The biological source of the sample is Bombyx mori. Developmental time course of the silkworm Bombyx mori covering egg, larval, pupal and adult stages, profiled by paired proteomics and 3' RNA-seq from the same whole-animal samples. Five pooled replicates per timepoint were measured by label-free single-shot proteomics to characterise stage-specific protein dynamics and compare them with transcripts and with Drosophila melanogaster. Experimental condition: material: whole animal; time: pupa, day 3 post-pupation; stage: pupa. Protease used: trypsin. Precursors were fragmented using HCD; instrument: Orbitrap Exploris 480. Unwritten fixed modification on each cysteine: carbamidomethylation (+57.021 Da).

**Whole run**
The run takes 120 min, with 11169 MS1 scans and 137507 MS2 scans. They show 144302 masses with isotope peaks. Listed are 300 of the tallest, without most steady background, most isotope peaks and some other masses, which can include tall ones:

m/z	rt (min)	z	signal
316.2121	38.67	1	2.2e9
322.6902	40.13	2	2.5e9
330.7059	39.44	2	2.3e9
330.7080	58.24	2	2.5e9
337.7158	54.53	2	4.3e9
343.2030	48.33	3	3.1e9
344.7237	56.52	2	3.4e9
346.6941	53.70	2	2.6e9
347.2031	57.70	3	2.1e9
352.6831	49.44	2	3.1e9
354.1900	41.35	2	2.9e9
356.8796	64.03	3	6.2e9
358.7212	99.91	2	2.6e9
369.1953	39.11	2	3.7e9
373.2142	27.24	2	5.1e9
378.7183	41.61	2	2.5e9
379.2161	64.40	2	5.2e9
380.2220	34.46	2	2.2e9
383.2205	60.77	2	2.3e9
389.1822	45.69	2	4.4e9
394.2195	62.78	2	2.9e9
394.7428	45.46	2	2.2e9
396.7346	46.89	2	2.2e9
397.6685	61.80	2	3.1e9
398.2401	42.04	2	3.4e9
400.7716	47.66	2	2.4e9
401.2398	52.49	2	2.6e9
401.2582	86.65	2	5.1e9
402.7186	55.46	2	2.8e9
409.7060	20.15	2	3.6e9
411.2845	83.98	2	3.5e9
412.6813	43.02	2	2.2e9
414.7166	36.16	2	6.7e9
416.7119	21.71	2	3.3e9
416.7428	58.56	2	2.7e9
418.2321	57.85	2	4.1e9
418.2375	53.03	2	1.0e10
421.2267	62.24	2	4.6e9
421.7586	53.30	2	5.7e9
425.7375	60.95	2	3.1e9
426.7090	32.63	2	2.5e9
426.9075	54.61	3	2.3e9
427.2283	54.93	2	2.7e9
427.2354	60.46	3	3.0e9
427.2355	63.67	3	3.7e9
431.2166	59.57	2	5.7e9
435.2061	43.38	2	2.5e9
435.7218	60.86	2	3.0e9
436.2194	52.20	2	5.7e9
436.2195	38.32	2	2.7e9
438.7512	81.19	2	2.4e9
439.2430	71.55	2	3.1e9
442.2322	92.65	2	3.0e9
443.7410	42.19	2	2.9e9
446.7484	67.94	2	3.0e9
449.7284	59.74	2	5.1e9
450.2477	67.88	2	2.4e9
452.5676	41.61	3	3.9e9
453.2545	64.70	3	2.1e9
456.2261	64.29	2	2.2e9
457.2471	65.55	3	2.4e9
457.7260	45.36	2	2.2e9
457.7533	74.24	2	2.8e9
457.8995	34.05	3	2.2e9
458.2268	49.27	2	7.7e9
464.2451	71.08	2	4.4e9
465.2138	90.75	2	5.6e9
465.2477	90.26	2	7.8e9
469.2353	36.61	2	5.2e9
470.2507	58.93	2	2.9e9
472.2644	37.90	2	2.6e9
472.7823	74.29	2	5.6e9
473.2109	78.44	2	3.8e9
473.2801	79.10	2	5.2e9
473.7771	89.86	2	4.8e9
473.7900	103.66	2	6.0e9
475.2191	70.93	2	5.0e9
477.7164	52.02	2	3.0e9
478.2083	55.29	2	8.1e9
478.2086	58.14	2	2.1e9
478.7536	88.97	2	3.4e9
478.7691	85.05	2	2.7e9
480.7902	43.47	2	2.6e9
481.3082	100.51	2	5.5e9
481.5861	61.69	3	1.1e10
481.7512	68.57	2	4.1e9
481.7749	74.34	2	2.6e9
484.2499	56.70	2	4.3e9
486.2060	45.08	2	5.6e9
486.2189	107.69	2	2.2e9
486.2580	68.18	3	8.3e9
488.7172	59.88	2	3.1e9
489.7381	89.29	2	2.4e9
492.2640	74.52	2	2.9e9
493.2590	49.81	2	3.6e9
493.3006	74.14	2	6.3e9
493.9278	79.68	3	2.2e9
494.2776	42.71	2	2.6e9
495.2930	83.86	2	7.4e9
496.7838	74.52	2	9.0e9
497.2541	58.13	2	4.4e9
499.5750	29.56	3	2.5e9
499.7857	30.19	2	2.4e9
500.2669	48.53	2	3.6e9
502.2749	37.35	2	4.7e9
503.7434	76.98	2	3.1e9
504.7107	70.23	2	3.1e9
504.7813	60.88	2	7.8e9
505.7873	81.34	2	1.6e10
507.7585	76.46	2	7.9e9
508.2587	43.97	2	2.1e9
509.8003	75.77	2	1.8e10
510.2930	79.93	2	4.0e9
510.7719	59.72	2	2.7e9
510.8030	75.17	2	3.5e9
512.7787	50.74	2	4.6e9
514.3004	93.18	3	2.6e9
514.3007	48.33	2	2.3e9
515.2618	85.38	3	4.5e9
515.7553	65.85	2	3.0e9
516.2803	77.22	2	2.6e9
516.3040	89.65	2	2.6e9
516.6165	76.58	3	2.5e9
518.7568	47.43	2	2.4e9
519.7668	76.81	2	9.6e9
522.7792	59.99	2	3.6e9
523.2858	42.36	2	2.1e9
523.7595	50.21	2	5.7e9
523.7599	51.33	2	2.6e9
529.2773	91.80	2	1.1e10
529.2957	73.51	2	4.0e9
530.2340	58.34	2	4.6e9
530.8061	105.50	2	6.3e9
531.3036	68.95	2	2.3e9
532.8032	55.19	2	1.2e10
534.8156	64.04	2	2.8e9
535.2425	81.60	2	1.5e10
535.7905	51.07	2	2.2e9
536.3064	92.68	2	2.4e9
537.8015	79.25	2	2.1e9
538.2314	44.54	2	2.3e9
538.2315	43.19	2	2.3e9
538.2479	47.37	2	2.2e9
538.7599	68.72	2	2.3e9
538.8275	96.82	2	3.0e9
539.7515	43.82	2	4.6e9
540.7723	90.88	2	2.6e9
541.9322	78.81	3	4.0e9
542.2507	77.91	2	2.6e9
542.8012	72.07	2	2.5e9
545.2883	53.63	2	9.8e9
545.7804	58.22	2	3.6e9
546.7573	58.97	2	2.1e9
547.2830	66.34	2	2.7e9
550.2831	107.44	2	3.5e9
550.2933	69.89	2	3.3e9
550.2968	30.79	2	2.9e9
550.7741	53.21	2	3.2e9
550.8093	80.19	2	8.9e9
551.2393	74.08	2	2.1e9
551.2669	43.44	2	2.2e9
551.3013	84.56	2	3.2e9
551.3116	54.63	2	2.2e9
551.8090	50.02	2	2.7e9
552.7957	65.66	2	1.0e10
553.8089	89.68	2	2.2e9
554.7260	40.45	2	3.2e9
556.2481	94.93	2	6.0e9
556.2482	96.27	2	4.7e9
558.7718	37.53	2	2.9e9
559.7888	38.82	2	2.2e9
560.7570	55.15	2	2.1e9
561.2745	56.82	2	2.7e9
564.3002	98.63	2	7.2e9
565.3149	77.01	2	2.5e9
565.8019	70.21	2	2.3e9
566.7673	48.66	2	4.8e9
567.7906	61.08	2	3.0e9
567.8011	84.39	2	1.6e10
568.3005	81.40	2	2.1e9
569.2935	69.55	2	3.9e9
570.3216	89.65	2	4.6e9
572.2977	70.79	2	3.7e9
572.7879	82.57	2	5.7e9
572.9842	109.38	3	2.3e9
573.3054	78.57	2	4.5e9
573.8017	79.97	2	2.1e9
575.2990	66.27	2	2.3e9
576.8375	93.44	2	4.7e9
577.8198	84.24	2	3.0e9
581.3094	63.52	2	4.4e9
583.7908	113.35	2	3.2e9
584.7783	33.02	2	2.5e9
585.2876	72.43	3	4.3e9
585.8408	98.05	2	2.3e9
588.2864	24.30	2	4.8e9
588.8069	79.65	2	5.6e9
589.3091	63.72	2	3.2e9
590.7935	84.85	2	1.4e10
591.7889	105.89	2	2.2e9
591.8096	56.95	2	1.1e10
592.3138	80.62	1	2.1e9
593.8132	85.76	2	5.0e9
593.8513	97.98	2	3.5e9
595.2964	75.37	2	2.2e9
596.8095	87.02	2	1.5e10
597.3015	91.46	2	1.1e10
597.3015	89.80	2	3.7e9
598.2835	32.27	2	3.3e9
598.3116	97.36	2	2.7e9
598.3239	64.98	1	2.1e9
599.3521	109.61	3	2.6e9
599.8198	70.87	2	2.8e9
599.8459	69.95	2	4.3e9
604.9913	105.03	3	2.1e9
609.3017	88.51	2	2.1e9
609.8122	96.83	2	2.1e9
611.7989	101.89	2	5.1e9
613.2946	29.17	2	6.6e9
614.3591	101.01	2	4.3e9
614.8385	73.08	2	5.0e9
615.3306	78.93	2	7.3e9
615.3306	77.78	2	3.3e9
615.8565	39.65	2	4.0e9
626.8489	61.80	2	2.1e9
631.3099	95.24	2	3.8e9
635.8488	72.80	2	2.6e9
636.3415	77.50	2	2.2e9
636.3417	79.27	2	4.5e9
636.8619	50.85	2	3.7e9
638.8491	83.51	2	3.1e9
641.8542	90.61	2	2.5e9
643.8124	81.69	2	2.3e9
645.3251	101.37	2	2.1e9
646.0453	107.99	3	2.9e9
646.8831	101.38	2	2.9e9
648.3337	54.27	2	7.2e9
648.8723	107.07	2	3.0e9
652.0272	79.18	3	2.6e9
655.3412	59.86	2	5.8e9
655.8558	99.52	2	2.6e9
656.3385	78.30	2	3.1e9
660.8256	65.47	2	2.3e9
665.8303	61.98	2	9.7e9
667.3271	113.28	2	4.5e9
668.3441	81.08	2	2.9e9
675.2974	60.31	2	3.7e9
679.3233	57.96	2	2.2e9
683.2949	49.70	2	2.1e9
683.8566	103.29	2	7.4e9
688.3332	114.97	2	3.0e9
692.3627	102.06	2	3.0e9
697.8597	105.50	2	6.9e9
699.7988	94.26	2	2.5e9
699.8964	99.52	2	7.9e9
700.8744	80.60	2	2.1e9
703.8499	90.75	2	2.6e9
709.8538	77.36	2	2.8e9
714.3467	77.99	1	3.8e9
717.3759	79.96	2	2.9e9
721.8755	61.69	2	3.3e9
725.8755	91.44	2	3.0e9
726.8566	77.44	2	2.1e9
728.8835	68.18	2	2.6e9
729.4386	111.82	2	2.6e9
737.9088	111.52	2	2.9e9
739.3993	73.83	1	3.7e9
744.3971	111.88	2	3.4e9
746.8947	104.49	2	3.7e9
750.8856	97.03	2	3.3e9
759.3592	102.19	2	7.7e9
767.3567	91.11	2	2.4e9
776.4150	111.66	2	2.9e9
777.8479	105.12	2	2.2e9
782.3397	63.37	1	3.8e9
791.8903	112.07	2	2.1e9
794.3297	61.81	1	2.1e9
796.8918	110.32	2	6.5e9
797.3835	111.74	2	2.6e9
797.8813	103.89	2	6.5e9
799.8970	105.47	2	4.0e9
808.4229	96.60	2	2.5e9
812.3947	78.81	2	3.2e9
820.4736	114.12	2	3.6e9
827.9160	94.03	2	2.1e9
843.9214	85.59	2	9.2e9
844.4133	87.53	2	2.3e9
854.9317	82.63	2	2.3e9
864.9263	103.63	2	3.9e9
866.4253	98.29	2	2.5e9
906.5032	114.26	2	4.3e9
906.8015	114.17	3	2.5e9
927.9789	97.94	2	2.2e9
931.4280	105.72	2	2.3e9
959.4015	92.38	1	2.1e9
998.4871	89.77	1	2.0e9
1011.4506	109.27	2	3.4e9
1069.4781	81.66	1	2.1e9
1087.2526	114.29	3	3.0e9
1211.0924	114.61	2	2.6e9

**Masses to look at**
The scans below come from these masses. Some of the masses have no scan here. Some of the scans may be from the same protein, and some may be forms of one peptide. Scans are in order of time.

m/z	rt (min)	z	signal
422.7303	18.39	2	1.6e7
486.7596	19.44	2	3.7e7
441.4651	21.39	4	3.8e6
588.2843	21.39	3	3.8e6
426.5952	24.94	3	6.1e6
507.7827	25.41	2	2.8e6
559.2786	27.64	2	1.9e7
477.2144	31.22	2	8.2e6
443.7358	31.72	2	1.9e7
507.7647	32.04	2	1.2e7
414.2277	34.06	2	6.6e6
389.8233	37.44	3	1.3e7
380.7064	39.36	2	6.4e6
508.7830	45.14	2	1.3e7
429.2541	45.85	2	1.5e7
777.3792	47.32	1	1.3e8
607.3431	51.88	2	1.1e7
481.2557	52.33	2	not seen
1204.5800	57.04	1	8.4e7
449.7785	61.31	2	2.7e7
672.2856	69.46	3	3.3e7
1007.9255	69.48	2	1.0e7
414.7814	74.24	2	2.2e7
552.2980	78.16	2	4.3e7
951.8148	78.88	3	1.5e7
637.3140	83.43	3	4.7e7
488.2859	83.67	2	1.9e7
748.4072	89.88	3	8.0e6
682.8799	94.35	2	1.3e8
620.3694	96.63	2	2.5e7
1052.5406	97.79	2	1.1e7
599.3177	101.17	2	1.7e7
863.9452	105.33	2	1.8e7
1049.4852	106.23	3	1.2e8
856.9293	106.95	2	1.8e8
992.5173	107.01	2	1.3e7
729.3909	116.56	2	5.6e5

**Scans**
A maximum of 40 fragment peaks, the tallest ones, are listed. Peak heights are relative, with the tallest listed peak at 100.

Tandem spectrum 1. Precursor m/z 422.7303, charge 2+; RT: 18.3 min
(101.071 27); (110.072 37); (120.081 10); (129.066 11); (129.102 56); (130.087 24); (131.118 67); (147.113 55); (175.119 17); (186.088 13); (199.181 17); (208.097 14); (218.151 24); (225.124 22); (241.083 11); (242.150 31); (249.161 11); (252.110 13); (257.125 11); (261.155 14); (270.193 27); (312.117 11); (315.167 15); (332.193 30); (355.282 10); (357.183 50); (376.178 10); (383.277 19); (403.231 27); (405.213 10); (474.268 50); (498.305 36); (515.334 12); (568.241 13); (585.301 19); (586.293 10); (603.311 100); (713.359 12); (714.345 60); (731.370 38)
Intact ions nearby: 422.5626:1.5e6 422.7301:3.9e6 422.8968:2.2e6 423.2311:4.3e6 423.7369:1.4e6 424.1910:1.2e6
Fragment matches: 147.113 y1 +K | 218.151 y2 +A | 332.193 y3 +N | 403.231 y4 +A | 474.268 y5 +A | 603.311 y6 +E | 731.370 y7 +Q | 242.150 b2 +IQ | 129.102 y1-H2O | 130.087 y1-NH3 | 315.167 y3-NH3 | 585.301 y6-H2O | 713.359 y7-H2O | 714.345 y7-NH3 | 357.183 y7-H2O++ | 225.124 b2-NH3 | 186.088 internal AN | 257.125 internal AAN | 101.071 imm Q
Peptide: IQEAANAK
How sure: 0.99
Protein: Apolipophorin-III (692632, A0A8R2R2W4)

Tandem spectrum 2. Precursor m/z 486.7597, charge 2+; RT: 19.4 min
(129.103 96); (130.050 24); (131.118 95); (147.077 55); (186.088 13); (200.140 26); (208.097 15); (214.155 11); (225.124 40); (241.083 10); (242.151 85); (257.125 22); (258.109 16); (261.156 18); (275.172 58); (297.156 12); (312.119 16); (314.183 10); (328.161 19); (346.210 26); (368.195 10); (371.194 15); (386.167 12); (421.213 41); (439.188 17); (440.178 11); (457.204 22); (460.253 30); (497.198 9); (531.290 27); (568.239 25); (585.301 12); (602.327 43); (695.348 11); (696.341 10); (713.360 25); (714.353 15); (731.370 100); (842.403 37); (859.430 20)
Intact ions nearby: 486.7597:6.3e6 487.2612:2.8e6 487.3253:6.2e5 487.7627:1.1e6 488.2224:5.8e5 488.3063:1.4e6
Against scan 1, this peptide measures about 128.06 Da heavier. Recurring here: scan 1's b2. Moved by the same mass: that scan's y1 to 275.172 (y2 here), y2 to 346.210 (y3 here), y3 to 460.253 (y4 here), y4 to 531.290 (y5 here), y5 to 602.327 (y6 here).
Fragment matches: 147.077 y1 +Q | 275.172 y2 +K | 346.210 y3 +A | 460.253 y4 +N | 531.290 y5 +A | 602.327 y6 +A | 731.370 y7 +E | 859.430 y8 +Q | 242.151 b2 +IQ | 371.194 b3 +E | 130.050 y1-NH3 | 585.301 y6-NH3 | 713.360 y7-H2O | 842.403 y8-NH3 | 421.213 y8-H2O++ | 225.124 b2-NH3 | 214.155 a2 | 186.088 internal AN | 200.140 internal AK | 257.125 internal AAN | 258.109 internal QE | 314.183 internal NAK | 328.161 internal AANA | 386.167 internal EAAN
Peptide: IQEAANAKQ
How sure: 0.99
Protein: Apolipophorin-III (692632, A0A8R2R2W4)

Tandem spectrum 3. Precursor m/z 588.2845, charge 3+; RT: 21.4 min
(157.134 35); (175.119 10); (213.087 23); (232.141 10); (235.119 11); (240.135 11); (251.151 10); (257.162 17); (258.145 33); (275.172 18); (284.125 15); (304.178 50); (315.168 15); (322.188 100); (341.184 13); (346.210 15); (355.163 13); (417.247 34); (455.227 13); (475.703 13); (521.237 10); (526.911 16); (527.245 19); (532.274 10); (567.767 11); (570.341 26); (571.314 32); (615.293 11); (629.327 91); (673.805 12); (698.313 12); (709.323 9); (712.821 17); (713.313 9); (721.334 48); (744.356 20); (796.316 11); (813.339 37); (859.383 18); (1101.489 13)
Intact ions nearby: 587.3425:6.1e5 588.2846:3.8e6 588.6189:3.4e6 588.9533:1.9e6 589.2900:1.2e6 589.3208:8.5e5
Fragment matches: 275.172 y2 +QK | 346.210 y3 +A | 417.247 y4 +A | 532.274 y5 +D | 629.327 y6 +P | 315.168 y6++ | 744.356 y7 +D | 859.383 y8 +D | 1101.489 y10 +NQ | 615.293 y11++ +K | 721.334 y13++ +PD | 526.911 y14+++ +H | 322.188 b3 +ALH | 567.767 b10++ | 673.805 b12++ +PD | 709.323 b13++ +A | 257.162 y2-H2O | 258.145 y2-NH3 | 712.821 y13-NH3++ | 304.178 b3-H2O | 157.134 a2 | 213.087 internal PD | 235.119 internal HP | 251.151 internal LH | 284.125 internal PDA | 341.184 internal PDK | 355.163 internal PDAA | 455.227 internal PDKN | 698.313 internal PDKNQD | 527.245 y14+++ 13C
Peptide: ALHPDKNQDDPDAAQK
How sure: 0.99
Protein: DnaJ-3 (100302617, C7AQZ1)

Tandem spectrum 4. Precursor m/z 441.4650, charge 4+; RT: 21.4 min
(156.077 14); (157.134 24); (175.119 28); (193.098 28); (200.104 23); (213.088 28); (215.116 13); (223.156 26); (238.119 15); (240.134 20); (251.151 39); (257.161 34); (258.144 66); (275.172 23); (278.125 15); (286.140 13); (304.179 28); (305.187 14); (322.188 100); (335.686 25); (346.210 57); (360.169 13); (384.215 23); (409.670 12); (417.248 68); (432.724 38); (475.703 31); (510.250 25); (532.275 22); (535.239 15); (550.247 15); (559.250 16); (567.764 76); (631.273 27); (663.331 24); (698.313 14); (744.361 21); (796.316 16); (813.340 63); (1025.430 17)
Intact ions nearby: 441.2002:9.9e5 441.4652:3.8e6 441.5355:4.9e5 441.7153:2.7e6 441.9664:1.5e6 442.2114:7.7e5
Same neutral mass as scan 3, at another charge and at about the same time. The peaks in common include that scan's b3, b10++, y2, y3, y4, y5 and y7.
Fragment matches: 275.172 y2 +QK | 346.210 y3 +A | 417.248 y4 +A | 532.275 y5 +D | 744.361 y7 +DP | 322.188 b3 +ALH | 510.250 b9++ | 567.764 b10++ +D | 257.161 y2-H2O | 258.144 y2-NH3 | 304.179 b3-H2O | 559.250 b10-NH3++ | 157.134 a2 | 200.104 internal AQ | 213.088 internal PD | 223.156 internal LH-CO | 251.151 internal LH | 698.313 internal PDKNQD
Peptide: ALHPDKNQDDPDAAQK
How sure: 0.90
Protein: DnaJ-3 (100302617, C7AQZ1)

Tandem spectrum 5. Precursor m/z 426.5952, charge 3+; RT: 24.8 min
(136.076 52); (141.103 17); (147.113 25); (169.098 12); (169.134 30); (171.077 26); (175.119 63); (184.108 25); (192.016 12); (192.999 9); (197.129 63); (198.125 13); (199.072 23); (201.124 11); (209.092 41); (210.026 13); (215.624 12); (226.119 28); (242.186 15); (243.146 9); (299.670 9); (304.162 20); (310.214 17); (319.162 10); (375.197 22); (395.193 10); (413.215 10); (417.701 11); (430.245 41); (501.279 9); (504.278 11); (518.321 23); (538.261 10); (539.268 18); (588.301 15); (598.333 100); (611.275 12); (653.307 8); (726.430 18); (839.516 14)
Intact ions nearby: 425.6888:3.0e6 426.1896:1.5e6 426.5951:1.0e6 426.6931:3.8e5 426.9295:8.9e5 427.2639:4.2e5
Fragment matches: 175.119 y1 +R | 430.245 y4 +PGT | 215.624 y4++ | 501.279 y5 +A | 598.333 y6 +P | 299.670 y6++ | 726.430 y7 +K | 839.516 y8 +I | 518.321 y10++ +PV | 243.146 b2 +NK | 413.215 y4-NH3 | 226.119 b2-NH3 | 310.214 internal PVI
Peptide: NKPVIKPAPGTR
How sure: 0.99
Protein: DnaJ-3 (100302617, C7AQZ1)

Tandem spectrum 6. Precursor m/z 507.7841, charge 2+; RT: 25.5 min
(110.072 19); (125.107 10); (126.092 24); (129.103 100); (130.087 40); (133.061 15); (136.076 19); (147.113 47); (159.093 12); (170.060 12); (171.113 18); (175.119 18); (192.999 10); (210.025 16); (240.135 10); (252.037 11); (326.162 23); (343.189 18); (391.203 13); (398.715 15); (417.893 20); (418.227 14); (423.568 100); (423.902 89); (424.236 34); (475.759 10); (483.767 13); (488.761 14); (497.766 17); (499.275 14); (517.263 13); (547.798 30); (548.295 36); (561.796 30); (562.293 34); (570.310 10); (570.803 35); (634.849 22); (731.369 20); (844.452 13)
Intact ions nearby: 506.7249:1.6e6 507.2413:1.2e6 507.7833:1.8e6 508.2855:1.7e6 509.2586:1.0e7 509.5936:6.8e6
Fragment matches: 147.113 y1 +K | 731.369 y7 | 844.452 y8 +I | 171.113 b1 +(+42.01)-K | 129.103 y1-H2O | 130.087 y1-NH3 | 499.275 precursor-NH3++
Peptide: (+42.01)-KIQEAANAK
How sure: 0.40
Alternatives: other (0.60)
Protein: Apolipophorin-III (692632, A0A8R2R2W4), if the peptide is right

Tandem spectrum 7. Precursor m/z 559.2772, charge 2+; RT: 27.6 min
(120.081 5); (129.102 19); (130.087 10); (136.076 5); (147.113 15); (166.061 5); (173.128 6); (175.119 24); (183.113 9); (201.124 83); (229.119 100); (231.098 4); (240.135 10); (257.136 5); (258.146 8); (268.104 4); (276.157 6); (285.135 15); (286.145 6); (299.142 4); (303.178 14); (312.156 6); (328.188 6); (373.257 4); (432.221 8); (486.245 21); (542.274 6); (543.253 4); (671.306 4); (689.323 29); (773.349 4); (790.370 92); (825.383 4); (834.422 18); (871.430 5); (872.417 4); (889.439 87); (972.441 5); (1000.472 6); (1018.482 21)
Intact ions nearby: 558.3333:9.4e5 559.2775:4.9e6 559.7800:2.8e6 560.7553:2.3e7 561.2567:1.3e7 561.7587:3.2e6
Fragment matches: 175.119 y1 +R | 303.178 y2 +Q | 432.221 y3 +E | 689.323 y5 +EQ | 790.370 y6 +T | 889.439 y7 +V | 1018.482 y8 +E | 229.119 b2 +VE | 328.188 b3 +V | 542.274 y4-H2O | 543.253 y4-NH3 | 671.306 y5-H2O | 773.349 y6-NH3 | 871.430 y7-H2O | 872.417 y7-NH3 | 1000.472 y8-H2O | 201.124 a2 | 231.098 internal TE
Peptide: VEVTEQEQR
How sure: 0.99
Protein: Nodal modulator 1 (A0A8R2LWA9)

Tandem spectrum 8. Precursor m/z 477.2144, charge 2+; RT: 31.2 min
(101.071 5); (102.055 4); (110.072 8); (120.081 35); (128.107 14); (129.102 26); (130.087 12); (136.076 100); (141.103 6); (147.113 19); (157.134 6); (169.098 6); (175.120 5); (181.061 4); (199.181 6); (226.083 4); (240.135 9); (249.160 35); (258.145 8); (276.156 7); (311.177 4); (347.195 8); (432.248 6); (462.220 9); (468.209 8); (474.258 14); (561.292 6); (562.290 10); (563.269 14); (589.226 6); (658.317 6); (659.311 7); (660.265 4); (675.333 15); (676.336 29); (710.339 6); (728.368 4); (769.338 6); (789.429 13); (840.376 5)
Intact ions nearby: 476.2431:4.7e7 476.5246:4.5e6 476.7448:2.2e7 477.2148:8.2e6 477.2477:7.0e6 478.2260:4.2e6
Fragment matches: 147.113 y1 +K | 276.156 y2 +E | 347.195 y3 +A | 462.220 y4 +D | 563.269 y5 +T | 710.339 y6 +F | 129.102 y1-H2O | 130.087 y1-NH3 | 258.145 y2-H2O | 226.083 b2-H2O | 589.226 b5-H2O | 660.265 b6-H2O | 101.071 a1 | 468.209 precursor-H2O++ | 102.055 imm E | 120.081 imm F
Peptide: QDFTDAEK
How sure: 0.99
Protein: DnaJ-3 (100302617, C7AQZ1)
Further peaks fit a co-eluting peptide: YLNSPTEK (2+), giving 474.258 y4 | 561.292 y5 | 675.333 y6 | 676.336 b6

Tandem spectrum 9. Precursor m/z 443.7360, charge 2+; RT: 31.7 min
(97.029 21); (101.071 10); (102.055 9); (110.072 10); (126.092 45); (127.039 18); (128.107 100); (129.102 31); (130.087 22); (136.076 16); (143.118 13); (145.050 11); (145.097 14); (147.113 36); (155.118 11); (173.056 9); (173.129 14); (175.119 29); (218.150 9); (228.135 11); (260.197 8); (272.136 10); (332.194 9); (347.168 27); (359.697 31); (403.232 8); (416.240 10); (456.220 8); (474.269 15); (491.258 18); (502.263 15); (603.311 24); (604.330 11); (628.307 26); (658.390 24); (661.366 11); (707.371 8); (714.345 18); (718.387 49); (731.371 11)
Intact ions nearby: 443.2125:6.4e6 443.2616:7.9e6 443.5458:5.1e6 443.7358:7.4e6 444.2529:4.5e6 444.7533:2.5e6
Relative to scan 1, this peptide measures about 42.01 Da heavier. The peaks in common include that scan's y1, y2, y3, y4, y5, y6 and y7.
Fragment matches: 147.113 y1 +K | 218.150 y2 +A | 332.194 y3 +N | 403.232 y4 +A | 474.269 y5 +A | 603.311 y6 +E | 731.371 y7 +Q | 129.102 y1-H2O | 130.087 y1-NH3 | 714.345 y7-NH3 | 128.107 a1 | 101.071 imm Q | 102.055 imm E
Peptide: (+42.01)-IQEAANAK
How sure: 0.90
Protein: Apolipophorin-III (692632, A0A8R2R2W4)

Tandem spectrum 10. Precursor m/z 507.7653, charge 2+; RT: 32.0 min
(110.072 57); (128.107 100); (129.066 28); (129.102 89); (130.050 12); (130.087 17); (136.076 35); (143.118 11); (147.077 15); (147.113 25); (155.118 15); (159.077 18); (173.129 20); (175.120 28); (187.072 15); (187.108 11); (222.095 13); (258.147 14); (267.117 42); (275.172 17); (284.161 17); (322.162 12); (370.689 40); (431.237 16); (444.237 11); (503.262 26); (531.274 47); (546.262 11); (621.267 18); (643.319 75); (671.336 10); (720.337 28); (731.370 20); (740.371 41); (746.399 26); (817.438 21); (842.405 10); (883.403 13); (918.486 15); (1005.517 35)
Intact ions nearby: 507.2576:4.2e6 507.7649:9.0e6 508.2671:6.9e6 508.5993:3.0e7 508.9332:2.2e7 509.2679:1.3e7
Fragment matches: 147.077 y1 +Q | 275.172 y2 +K | 731.370 y7 | 284.161 b2 +(+42.01)-IQ | 129.066 y1-H2O | 130.050 y1-NH3 | 258.147 y2-NH3 | 842.405 y8-NH3 | 128.107 a1
Peptide: (+42.01)-IQEAANAKQ
How sure: 0.40
Alternatives: other (0.60)
Protein: Apolipophorin-III (692632, A0A8R2R2W4), if the peptide is right

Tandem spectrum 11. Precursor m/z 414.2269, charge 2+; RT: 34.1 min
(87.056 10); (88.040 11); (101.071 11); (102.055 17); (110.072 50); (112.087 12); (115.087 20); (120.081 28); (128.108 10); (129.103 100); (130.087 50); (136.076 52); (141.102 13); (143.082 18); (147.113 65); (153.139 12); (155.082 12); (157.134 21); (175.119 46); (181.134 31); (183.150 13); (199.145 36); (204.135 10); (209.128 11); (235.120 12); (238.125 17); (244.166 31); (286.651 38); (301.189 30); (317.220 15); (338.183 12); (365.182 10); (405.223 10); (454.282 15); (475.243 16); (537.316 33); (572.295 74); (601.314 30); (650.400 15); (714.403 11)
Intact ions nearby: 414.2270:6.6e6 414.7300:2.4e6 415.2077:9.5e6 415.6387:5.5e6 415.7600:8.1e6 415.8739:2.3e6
Fragment matches: 175.119 y1 +R | 338.183 y2 +Y | 475.243 y3 +H | 572.295 y4 +P | 286.651 y4++ | 143.082 b2 +AA | 115.087 a2 | 405.223 precursor-H2O++ | 110.072 imm H | 112.087 imm R-NH3 | 136.076 imm Y
Peptide: AALPHYR
How sure: 0.80
Alternatives: other (0.20)
Protein: Nodal modulator 1 (A0A8R2LWA9), if the peptide is right

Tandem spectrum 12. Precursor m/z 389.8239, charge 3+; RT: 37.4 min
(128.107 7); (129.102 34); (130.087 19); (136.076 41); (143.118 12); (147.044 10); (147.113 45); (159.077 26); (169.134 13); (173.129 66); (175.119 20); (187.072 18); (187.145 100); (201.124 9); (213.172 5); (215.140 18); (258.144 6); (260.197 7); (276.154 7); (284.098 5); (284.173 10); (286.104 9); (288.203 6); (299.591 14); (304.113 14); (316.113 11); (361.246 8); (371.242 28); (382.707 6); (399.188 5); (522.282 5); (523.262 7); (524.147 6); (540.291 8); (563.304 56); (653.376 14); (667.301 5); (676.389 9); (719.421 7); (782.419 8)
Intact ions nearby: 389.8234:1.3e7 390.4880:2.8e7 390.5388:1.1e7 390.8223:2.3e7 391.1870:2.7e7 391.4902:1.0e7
Fragment matches: no ion series assigned
Peptide: unknown

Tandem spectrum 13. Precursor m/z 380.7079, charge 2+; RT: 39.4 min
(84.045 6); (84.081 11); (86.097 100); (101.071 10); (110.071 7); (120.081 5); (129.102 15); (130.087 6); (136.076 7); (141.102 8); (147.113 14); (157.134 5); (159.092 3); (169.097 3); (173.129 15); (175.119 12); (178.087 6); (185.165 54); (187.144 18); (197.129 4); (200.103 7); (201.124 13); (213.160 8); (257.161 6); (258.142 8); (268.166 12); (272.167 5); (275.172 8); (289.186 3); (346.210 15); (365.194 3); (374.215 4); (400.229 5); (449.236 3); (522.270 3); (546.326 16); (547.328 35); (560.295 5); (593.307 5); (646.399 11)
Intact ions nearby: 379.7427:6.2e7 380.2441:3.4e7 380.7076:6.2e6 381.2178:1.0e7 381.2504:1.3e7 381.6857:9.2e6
Fragment matches: 175.119 y1 +R | 374.215 y4 +AGA | 560.295 y5 +W | 201.124 b2 +VT | 173.129 a2 | 159.092 imm W
Peptide: VTWAGAR
How sure: 0.55
Alternatives: other (0.45)
Protein: DnaJ-3 (100302617, C7AQZ1), if the peptide is right

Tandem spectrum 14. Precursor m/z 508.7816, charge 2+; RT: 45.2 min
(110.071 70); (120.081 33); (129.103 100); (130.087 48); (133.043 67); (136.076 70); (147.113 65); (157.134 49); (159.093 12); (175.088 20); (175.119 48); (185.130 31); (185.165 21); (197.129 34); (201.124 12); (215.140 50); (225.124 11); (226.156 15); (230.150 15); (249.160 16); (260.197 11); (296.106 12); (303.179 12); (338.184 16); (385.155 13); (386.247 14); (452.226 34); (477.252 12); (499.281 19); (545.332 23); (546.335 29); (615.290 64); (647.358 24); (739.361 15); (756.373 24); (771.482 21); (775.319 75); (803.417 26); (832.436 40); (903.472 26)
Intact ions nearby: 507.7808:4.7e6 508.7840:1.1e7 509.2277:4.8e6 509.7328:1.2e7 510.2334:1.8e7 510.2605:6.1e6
Fragment matches: 147.113 y1 +K | 477.252 y4 +CAV | 647.358 y6 +GL | 832.436 y8 +GQ | 903.472 y9 +A | 185.130 b2 +LA | 129.103 y1-H2O | 130.087 y1-NH3 | 157.134 a2 | 133.043 imm C(cam)
Peptide: LAGQGLCAVK
How sure: 0.99
Protein: Cytosolic Fe-S cluster assembly factor NUBP2 homolog (A0A8R1WP51)

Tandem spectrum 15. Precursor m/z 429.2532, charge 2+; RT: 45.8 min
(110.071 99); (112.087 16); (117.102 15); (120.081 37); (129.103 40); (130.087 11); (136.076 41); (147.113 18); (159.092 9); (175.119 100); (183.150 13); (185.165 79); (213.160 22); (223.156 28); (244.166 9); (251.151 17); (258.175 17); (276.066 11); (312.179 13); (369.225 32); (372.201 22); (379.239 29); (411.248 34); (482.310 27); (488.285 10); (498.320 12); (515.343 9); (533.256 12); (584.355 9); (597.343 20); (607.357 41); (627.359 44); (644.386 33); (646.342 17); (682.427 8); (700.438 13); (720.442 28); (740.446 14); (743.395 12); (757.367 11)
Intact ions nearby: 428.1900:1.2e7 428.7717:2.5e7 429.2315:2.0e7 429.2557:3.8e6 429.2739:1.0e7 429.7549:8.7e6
Fragment matches: 175.119 y1 +R | 607.357 y5 | 720.442 y6 +L | 251.151 b2 +HL | 223.156 a2 | 110.071 imm H | 112.087 imm R-NH3 | 136.076 imm Y
Peptide: HLGYVLR
How sure: 0.45
Alternatives: other (0.55)
Protein: Nodal modulator 1 (A0A8R2LWA9), if the peptide is right

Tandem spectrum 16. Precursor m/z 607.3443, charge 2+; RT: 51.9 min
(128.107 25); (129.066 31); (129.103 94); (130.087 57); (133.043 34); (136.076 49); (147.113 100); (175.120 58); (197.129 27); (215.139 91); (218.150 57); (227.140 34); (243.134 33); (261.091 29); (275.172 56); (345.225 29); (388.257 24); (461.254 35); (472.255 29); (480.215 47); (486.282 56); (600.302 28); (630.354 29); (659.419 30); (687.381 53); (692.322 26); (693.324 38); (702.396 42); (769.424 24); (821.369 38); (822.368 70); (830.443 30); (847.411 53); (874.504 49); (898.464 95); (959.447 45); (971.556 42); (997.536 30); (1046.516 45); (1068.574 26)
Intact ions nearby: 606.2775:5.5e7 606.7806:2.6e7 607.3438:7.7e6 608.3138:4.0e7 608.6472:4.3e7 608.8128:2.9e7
Fragment matches: 147.113 y1 +K | 874.504 y8 | 971.556 y9 +P | 486.282 y9++ | 243.134 b2 +LE | 129.103 y1-H2O | 130.087 y1-NH3 | 215.139 a2
Peptide: LEPSQSVVQVK
How sure: 0.90
Protein: Nodal modulator 1 (A0A8R2LWA9)
Further peaks fit a co-eluting peptide: EIVHLQAGQCGNQIGAK (3+), giving 218.150 y2 | 275.172 y3 | 388.257 y4 | 687.381 y7 | 847.411 y8

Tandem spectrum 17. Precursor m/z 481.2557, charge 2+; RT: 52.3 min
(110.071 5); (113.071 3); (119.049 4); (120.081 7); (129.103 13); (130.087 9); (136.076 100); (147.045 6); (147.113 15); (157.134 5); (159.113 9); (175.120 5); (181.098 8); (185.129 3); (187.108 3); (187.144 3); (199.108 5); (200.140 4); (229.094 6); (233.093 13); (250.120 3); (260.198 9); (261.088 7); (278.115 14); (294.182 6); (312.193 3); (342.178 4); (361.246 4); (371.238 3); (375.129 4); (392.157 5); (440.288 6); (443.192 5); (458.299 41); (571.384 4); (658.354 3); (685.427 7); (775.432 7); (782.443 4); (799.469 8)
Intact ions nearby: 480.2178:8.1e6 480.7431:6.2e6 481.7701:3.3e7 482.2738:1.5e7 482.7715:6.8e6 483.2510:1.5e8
Fragment matches: 147.113 y1 +K | 185.129 b2 +LA | 129.103 y1-H2O | 130.087 y1-NH3 | 157.134 a2
Peptide: LAIEQMEK
How sure: 0.50
Alternatives: other (0.50)
Protein: Uncharacterized protein (A0A8R2ANR9), if the peptide is right
Further peaks fit a co-eluting peptide: YNNIPTIK (2+), giving 260.198 y2 | 278.115 b2 | 361.246 y3 | 392.157 b3 | 458.299 y4 | 571.384 y5 | 685.427 y6 | 799.469 y7

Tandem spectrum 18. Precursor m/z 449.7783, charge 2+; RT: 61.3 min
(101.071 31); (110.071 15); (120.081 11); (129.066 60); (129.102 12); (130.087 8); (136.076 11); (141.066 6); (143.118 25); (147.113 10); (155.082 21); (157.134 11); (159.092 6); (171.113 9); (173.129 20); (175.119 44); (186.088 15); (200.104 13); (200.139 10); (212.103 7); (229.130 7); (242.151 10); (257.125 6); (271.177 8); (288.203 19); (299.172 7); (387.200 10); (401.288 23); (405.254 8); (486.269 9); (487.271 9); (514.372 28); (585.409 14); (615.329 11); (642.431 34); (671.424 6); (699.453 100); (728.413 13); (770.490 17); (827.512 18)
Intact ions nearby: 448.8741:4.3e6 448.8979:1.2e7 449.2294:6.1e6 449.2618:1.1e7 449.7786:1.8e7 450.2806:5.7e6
Fragment matches: 175.119 y1 +R | 288.203 y2 +L | 401.288 y3 +L | 514.372 y4 +L | 585.409 y5 +A | 642.431 y6 +G | 699.453 y7 +G | 770.490 y8 +A | 827.512 y9 +G | 129.066 b2 +AG | 200.104 b3 +A | 257.125 b4 +G | 271.177 y2-NH3 | 101.071 a2 | 229.130 a4 | 186.088 internal GAG | 242.151 internal GAL | 299.172 internal GGAL
Peptide: AGAGGALLLR
How sure: 0.99
Protein: Nodal modulator 1 (A0A8R2LWA9)

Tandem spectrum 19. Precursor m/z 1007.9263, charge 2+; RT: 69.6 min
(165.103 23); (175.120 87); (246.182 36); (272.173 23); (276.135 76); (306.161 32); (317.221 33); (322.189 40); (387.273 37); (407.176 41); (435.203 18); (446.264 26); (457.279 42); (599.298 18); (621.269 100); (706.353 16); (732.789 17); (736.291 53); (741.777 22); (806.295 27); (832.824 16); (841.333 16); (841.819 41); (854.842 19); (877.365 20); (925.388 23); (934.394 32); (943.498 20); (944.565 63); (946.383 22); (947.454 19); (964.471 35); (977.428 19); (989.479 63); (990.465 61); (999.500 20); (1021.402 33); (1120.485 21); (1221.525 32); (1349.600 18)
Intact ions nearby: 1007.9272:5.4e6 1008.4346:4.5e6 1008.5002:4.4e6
Fragment matches: 246.182 y2 +VK | 457.279 y4 +PN | 1021.402 y8 | 1120.485 y9 +V | 1221.525 y10 +T | 1349.600 y11 +Q | 934.394 y15++ | 276.135 b2 +FQ | 407.176 b3 +M | 925.388 y15-H2O++ | 877.365 b7-H2O | 977.428 b8-NH3
Peptide: FQMMQQTVCDECPNVK
How sure: 0.99
Protein: DnaJ-3 (100302617, C7AQZ1)

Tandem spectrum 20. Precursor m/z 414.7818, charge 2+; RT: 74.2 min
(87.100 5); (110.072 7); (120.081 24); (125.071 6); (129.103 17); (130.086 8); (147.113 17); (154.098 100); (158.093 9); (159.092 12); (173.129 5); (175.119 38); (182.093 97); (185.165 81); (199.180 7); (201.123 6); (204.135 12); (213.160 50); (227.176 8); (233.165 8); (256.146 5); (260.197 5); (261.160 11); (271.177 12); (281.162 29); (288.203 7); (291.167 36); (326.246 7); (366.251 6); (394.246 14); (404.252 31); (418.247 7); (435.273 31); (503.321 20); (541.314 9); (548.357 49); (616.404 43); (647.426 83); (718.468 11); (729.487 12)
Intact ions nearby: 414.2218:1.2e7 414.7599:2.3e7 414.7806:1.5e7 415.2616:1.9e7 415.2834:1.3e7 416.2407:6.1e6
Fragment matches: 147.113 y1 +K | 204.135 y2 +G | 291.167 y3 +S | 404.252 y4 +L | 503.321 y5 +V | 616.404 y6 +L | 729.487 y7 +L | 213.160 b2 +VL | 326.246 b3 +L | 129.103 y1-H2O | 130.086 y1-NH3 | 185.165 a2
Peptide: VLLVLSGK
How sure: 0.99
Protein: Cytosolic Fe-S cluster assembly factor NUBP2 homolog (A0A8R1WP51)

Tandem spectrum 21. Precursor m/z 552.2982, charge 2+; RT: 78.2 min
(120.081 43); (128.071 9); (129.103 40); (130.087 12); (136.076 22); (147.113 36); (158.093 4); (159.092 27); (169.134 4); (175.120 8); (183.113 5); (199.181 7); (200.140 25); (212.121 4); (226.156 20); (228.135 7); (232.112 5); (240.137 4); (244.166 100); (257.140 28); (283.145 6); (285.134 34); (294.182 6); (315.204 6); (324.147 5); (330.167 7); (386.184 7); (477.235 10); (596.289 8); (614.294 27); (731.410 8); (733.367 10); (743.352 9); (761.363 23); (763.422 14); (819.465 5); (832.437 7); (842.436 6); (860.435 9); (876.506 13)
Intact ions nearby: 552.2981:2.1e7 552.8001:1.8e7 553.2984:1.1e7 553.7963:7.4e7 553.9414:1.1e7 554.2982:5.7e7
Fragment matches: 147.113 y1 +K | 244.166 y2 +P | 819.465 y7 | 285.134 b2 +HF | 386.184 b3 +T | 614.294 b5 +ID | 761.363 b6 +F | 860.435 b7 +V | 129.103 y1-H2O | 130.087 y1-NH3 | 226.156 y2-H2O | 596.289 b5-H2O | 743.352 b6-H2O | 257.140 a2 | 733.367 a6 | 832.437 a7 | 330.167 internal TID | 477.235 internal FTID | 120.081 imm F
Peptide: HFTIDFVPK
How sure: 0.99
Protein: Nodal modulator 1 (A0A8R2LWA9)

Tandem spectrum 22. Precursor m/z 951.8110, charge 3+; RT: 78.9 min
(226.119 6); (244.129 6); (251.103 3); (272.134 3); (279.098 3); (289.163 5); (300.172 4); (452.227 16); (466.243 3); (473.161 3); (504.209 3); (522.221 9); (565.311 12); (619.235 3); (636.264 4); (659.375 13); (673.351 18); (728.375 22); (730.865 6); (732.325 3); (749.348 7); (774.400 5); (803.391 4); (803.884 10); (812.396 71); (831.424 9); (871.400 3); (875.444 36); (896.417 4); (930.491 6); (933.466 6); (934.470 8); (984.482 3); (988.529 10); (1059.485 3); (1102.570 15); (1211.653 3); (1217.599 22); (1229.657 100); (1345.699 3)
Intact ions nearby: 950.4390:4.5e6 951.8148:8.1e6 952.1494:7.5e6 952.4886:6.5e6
Fragment matches: no ion series assigned
Peptide: no reliable match

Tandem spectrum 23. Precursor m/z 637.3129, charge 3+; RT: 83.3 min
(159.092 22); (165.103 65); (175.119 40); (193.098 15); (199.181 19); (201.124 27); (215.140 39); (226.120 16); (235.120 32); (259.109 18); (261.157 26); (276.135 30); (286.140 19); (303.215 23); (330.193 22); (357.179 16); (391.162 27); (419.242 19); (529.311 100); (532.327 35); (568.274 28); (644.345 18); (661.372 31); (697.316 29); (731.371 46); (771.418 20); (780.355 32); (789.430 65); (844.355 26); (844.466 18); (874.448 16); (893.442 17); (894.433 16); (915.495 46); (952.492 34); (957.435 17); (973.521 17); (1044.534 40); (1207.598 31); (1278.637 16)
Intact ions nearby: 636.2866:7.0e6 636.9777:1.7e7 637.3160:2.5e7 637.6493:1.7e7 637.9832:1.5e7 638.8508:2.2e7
Fragment matches: 175.119 y1 +R | 303.215 y2 +K | 529.311 y4 +PE | 644.345 y5 +D | 731.371 y6 +S | 915.495 y8 +AL | 1044.534 y9 +E | 1207.598 y10 +Y | 1278.637 y11 +A | 276.135 b2 +FQ | 391.162 b3 +D | 259.109 b2-NH3 | 286.140 internal DLG | 357.179 internal QDL
Peptide: FQDLGAAYEALSDPEKR
How sure: 0.99
Protein: DnaJ-3 (100302617, C7AQZ1)

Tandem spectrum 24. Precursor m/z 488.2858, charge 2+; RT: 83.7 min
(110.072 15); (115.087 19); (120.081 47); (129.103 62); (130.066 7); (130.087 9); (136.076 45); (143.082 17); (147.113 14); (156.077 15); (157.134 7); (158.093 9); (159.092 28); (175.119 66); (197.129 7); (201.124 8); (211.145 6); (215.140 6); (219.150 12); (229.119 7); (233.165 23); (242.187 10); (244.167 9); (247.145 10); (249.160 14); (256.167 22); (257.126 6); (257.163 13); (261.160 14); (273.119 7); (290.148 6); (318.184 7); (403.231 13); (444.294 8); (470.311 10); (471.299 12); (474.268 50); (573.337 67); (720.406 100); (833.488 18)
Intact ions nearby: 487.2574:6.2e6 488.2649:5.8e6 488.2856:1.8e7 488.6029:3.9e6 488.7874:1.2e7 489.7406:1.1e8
Fragment matches: 175.119 y1 +R | 290.148 y2 +D | 474.268 y4 +AL | 720.406 y6 +FV | 833.488 y7 +I | 143.082 b2 +AA | 256.167 b3 +I | 403.231 b4 +F | 573.337 b6 +VA | 158.093 y1-NH3 | 273.119 y2-NH3 | 115.087 a2 | 201.124 internal LD-CO | 219.150 internal FV-CO | 229.119 internal LD | 233.165 internal IF-CO | 247.145 internal FV | 261.160 internal IF | 318.184 internal FVA | 120.081 imm F
Peptide: AAIFVALDR
How sure: 0.99
Protein: Uncharacterized protein (A0A8R2ANR9)

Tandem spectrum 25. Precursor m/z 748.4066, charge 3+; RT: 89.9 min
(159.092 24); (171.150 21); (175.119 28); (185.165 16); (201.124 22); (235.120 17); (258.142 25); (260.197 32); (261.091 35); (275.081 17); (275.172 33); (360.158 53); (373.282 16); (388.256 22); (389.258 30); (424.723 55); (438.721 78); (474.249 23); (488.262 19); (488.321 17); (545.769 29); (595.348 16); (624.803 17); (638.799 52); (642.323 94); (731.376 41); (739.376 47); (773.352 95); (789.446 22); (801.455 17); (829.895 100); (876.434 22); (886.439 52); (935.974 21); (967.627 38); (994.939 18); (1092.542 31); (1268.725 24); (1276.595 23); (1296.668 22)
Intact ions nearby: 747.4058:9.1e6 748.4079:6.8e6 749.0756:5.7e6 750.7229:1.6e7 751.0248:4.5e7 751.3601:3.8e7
Fragment matches: 260.197 y2 +LK | 373.282 y3 +I | 967.627 y9 | 1268.725 y12 +DGE | 801.455 y15++ +PHV | 642.323 b6 | 739.376 b7 +P | 876.434 b8 +H | 438.721 b8++ | 545.769 b10++ +VD | 1276.595 b12 +GE | 638.799 b12++ | 773.352 b15++ +PGD | 829.895 b16++ +L | 886.439 b17++ +I | 935.974 b18++ +V | 235.120 internal PH | 595.348 internal PGDLIV
Peptide: LRGEGEPHVDGEPGDLIVILK
How sure: 0.99
Protein: DnaJ-3 (100302617, C7AQZ1)

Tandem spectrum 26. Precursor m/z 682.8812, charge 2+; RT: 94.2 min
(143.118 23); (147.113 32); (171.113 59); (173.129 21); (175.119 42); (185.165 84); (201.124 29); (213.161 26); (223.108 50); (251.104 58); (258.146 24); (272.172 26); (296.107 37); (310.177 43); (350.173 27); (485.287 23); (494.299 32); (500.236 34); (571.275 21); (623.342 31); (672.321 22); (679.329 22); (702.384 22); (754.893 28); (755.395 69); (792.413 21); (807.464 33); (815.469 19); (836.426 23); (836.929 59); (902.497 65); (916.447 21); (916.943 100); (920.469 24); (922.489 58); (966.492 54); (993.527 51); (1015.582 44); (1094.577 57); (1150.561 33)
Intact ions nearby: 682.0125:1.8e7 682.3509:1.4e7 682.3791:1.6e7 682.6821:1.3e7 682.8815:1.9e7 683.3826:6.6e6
Fragment matches: 175.119 y1 +R | 272.172 y2 +P | 702.384 y6 | 815.469 y7 +L | 902.497 y8 +S | 1015.582 y9 +L | 251.104 b2 +SY | 350.173 b3 +V | 792.413 b7 | 223.108 a2
Peptide: SYVLSLESTLPR
How sure: 0.90
Protein: Nodal modulator 1 (A0A8R2LWA9)
Further peaks fit a co-eluting peptide: LGVTADAIEAIYK (2+), giving 147.113 y1 | 171.113 b2 | 310.177 y2 | 494.299 y4 | 623.342 y5 | 807.464 y7 | 922.489 y8 | 993.527 y9 | 1094.577 y10

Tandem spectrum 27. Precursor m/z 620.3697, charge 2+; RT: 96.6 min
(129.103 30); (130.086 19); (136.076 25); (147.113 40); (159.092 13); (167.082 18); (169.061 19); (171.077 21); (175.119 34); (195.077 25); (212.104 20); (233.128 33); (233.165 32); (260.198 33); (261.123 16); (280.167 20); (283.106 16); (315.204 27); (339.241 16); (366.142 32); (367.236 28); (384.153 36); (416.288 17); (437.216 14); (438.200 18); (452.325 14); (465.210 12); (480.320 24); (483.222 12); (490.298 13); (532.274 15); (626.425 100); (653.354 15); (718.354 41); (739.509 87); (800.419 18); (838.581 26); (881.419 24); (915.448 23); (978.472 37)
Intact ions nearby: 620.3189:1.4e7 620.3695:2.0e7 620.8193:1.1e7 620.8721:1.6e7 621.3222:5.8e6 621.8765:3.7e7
Fragment matches: 147.113 y1 +K | 260.198 y2 +L | 416.288 y4 +GV | 626.425 y6 +PL | 739.509 y7 +L | 838.581 y8 +V | 129.103 y1-H2O | 130.086 y1-NH3 | 169.061 b2-H2O | 283.106 b3-H2O | 384.153 b4-H2O | 483.222 b5-H2O | 367.236 internal PLGV | 480.320 internal PLGVL
Peptide: EGNTVLPLGVLK
How sure: 0.99
Protein: Nodal modulator 1 (A0A8R2LWA9)

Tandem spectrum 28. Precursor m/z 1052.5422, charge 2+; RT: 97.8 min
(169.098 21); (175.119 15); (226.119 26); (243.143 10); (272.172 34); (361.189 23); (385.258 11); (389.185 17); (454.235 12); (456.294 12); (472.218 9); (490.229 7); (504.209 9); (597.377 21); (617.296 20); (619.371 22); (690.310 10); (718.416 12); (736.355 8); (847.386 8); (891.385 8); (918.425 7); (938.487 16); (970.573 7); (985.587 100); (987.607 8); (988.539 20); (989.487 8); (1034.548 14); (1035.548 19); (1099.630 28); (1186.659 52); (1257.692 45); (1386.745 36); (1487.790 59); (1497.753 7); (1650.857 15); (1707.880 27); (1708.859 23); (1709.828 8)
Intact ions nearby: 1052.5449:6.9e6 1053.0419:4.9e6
Fragment matches: 175.119 y1 +R | 272.172 y2 +P | 385.258 y3 +L | 456.294 y4 +A | 985.587 y9 | 1099.630 y10 +N | 1186.659 y11 +S | 1257.692 y12 +A | 1386.745 y13 +E | 1487.790 y14 +T | 1650.857 y15 +Y | 1707.880 y16 +G | 938.487 y18++ +PA | 454.235 b5 | 617.296 b6 +Y | 847.386 b8 +TE | 918.425 b9 +A | 169.098 internal PA | 226.119 internal PAG | 389.185 internal PAGY | 490.229 internal PAGYT
Peptide: LDPAGYTEASNPGLVYALPR
How sure: 0.99
Protein: Nodal modulator 1 (A0A8R2LWA9)

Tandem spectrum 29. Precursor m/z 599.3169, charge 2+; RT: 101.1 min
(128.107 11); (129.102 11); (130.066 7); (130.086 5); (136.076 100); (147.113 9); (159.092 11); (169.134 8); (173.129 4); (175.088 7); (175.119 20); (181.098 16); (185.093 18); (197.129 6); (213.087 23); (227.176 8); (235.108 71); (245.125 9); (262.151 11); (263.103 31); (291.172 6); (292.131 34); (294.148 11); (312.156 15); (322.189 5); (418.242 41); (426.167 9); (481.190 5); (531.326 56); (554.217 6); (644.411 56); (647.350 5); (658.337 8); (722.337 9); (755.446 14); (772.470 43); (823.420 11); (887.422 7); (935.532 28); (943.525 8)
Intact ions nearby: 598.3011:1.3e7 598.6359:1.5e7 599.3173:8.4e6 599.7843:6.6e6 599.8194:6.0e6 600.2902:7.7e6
Fragment matches: 175.119 y1 +R | 262.151 y2 +S | 418.242 y4 +GV | 531.326 y5 +L | 644.411 y6 +I | 772.470 y7 +Q | 935.532 y8 +Y | 263.103 b2 +DF | 426.167 b3 +Y | 245.125 y2-NH3 | 755.446 y7-NH3 | 235.108 a2 | 227.176 internal IL | 292.131 internal YQ | 136.076 imm Y
Peptide: DFYQILGVSR
How sure: 0.99
Protein: DnaJ-3 (100302617, C7AQZ1)

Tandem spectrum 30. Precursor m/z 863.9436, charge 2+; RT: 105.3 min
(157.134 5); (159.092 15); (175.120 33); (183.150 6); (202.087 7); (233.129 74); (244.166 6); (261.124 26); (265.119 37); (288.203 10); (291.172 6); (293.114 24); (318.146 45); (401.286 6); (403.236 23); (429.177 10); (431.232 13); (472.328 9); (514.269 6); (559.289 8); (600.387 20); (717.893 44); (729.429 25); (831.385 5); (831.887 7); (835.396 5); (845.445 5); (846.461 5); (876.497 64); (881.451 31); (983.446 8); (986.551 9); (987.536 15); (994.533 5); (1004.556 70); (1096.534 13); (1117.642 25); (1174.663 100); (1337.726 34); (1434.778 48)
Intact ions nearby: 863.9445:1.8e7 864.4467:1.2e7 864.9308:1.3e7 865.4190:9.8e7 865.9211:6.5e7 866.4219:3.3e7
Fragment matches: 175.120 y1 +R | 288.203 y2 +I | 401.286 y3 +L | 472.328 y4 +A | 600.387 y5 +Q | 729.429 y6 +E | 876.497 y7 +F | 1004.556 y8 +Q | 1117.642 y9 +L | 1174.663 y10 +G | 1337.726 y11 +Y | 1434.778 y12 +P | 717.893 y12++ | 293.114 b2 +YE | 986.551 y8-H2O | 987.536 y8-NH3 | 265.119 a2 | 233.129 internal PY-CO | 261.124 internal PY | 318.146 internal PYG | 431.232 internal PYGL | 559.289 internal PYGLQ
Peptide: YEPYGLQFEQALIR
How sure: 0.99
Protein: Chitin-binding type-2 domain-containing protein (101737637, A0A8R2AN51)

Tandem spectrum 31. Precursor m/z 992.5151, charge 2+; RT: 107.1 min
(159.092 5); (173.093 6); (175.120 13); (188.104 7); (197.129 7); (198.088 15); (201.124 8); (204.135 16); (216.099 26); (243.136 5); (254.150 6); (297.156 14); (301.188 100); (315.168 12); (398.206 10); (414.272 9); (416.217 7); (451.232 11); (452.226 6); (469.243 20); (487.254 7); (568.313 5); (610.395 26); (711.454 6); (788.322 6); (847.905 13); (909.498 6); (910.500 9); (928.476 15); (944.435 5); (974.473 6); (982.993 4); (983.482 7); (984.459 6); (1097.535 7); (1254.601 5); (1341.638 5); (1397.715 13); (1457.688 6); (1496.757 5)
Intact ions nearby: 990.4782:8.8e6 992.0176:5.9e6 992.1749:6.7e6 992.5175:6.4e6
Fragment matches: 204.135 y2 +GK | 301.188 y3 +P | 414.272 y4 +I | 610.395 y6 +PV | 1397.715 y13 | 216.099 b2 +NT | 315.168 b3 +V | 416.217 b4 +T | 487.254 b5 +A | 198.088 b2-H2O | 297.156 b3-H2O | 398.206 b4-H2O | 469.243 b5-H2O | 568.313 b6-H2O | 188.104 a2 | 173.093 internal TA | 197.129 internal PV | 201.124 internal TV
Peptide: NTVTAVGGDFYFTPVIPGK selected as M+1
How sure: 0.99
Protein: Nodal modulator 1 (A0A8R2LWA9)

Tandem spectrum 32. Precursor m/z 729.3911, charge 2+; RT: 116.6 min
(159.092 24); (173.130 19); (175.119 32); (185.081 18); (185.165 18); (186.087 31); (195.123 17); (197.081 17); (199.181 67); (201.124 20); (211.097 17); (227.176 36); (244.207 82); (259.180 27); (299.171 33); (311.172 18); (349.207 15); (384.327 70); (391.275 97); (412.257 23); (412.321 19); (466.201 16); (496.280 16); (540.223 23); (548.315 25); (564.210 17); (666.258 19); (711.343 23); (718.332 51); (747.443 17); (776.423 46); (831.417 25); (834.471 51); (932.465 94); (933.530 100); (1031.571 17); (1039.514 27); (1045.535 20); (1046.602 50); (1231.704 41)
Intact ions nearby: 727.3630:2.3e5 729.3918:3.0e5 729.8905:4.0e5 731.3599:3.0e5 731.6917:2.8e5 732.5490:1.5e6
Fragment matches: no ion series assigned
Peptide: no confident match

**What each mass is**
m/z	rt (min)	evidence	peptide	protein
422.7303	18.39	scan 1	IQEAANAK	Apolipophorin-III (A0A8R2R2W4)
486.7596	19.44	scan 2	IQEAANAKQ	Apolipophorin-III (A0A8R2R2W4)
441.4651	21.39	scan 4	ALHPDKNQDDPDAAQK	DnaJ-3 (C7AQZ1)
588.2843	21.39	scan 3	ALHPDKNQDDPDAAQK	DnaJ-3 (C7AQZ1)
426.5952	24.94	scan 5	NKPVIKPAPGTR	DnaJ-3 (C7AQZ1)
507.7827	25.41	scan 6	(+42.01)-KIQEAANAK (only a guess)	Apolipophorin-III (A0A8R2R2W4), if the peptide is right
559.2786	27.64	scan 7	VEVTEQEQR	Nodal modulator 1 (A0A8R2LWA9)
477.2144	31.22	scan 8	QDFTDAEK	DnaJ-3 (C7AQZ1)
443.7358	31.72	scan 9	(+42.01)-IQEAANAK	Apolipophorin-III (A0A8R2R2W4)
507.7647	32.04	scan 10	(+42.01)-IQEAANAKQ (only a guess)	Apolipophorin-III (A0A8R2R2W4), if the peptide is right
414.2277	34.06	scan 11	AALPHYR (uncertain)	Nodal modulator 1 (A0A8R2LWA9), if the peptide is right
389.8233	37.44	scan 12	no label	-
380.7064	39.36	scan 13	VTWAGAR (uncertain)	DnaJ-3 (C7AQZ1), if the peptide is right
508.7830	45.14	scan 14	LAGQGLCAVK	Cytosolic Fe-S cluster assembly factor NUBP2 homolog (A0A8R1WP51)
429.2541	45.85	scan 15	HLGYVLR (only a guess)	Nodal modulator 1 (A0A8R2LWA9), if the peptide is right
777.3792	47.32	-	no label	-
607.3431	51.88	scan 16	LEPSQSVVQVK	Nodal modulator 1 (A0A8R2LWA9)
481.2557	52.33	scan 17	LAIEQMEK (uncertain)	Uncharacterized protein (A0A8R2ANR9), if the peptide is right
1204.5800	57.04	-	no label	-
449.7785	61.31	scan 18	AGAGGALLLR	Nodal modulator 1 (A0A8R2LWA9)
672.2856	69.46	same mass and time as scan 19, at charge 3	FQMMQQTVCDECPNVK	DnaJ-3 (C7AQZ1)
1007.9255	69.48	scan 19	FQMMQQTVCDECPNVK	DnaJ-3 (C7AQZ1)
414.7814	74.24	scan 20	VLLVLSGK	Cytosolic Fe-S cluster assembly factor NUBP2 homolog (A0A8R1WP51)
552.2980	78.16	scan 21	HFTIDFVPK	Nodal modulator 1 (A0A8R2LWA9)
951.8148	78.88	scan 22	no label	-
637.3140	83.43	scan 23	FQDLGAAYEALSDPEKR	DnaJ-3 (C7AQZ1)
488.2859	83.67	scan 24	AAIFVALDR	Uncharacterized protein (A0A8R2ANR9)
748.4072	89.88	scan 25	LRGEGEPHVDGEPGDLIVILK	DnaJ-3 (C7AQZ1)
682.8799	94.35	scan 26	SYVLSLESTLPR	Nodal modulator 1 (A0A8R2LWA9)
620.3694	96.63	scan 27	EGNTVLPLGVLK	Nodal modulator 1 (A0A8R2LWA9)
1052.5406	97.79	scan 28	LDPAGYTEASNPGLVYALPR	Nodal modulator 1 (A0A8R2LWA9)
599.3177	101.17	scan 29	DFYQILGVSR	DnaJ-3 (C7AQZ1)
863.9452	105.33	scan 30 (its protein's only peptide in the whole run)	YEPYGLQFEQALIR	Chitin-binding type-2 domain-containing protein (A0A8R2AN51) (rests on one peptide)
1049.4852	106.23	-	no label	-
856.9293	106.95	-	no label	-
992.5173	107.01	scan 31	NTVTAVGGDFYFTPVIPGK selected as M+1	Nodal modulator 1 (A0A8R2LWA9)
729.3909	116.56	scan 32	no label	-

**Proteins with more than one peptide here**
- Scans 1, 2 and 9: 2 peptides of Apolipophorin-III (692632, A0A8R2R2W4). These scans cover residues 265-273 of its 273 residues. Scans 6 and 10 may belong here too.
- Scans 3, 4, 5, 8, 19, 23, 25 and 29: 7 peptides of DnaJ-3 (100302617, C7AQZ1). These scans cover residues 25-34, 51-83, 154-165, 183-198, 222-242 and 327-334 of its 353 residues. Scan 13 may belong here too.
- Scans 7, 16, 18, 21, 26, 27, 28 and 31: 8 peptides of Nodal modulator 1 (A0A8R2LWA9). These scans cover residues 153-171, 183-205, 448-456, 723-732, 1032-1051, 1058-1069 and 1089-1097 of its 1151 residues. Scans 11 and 15 may belong here too.
- Scans 14 and 20: 2 peptides of Cytosolic Fe-S cluster assembly factor NUBP2 homolog (A0A8R1WP51). These scans cover residues 8-15 and 227-236 of its 262 residues.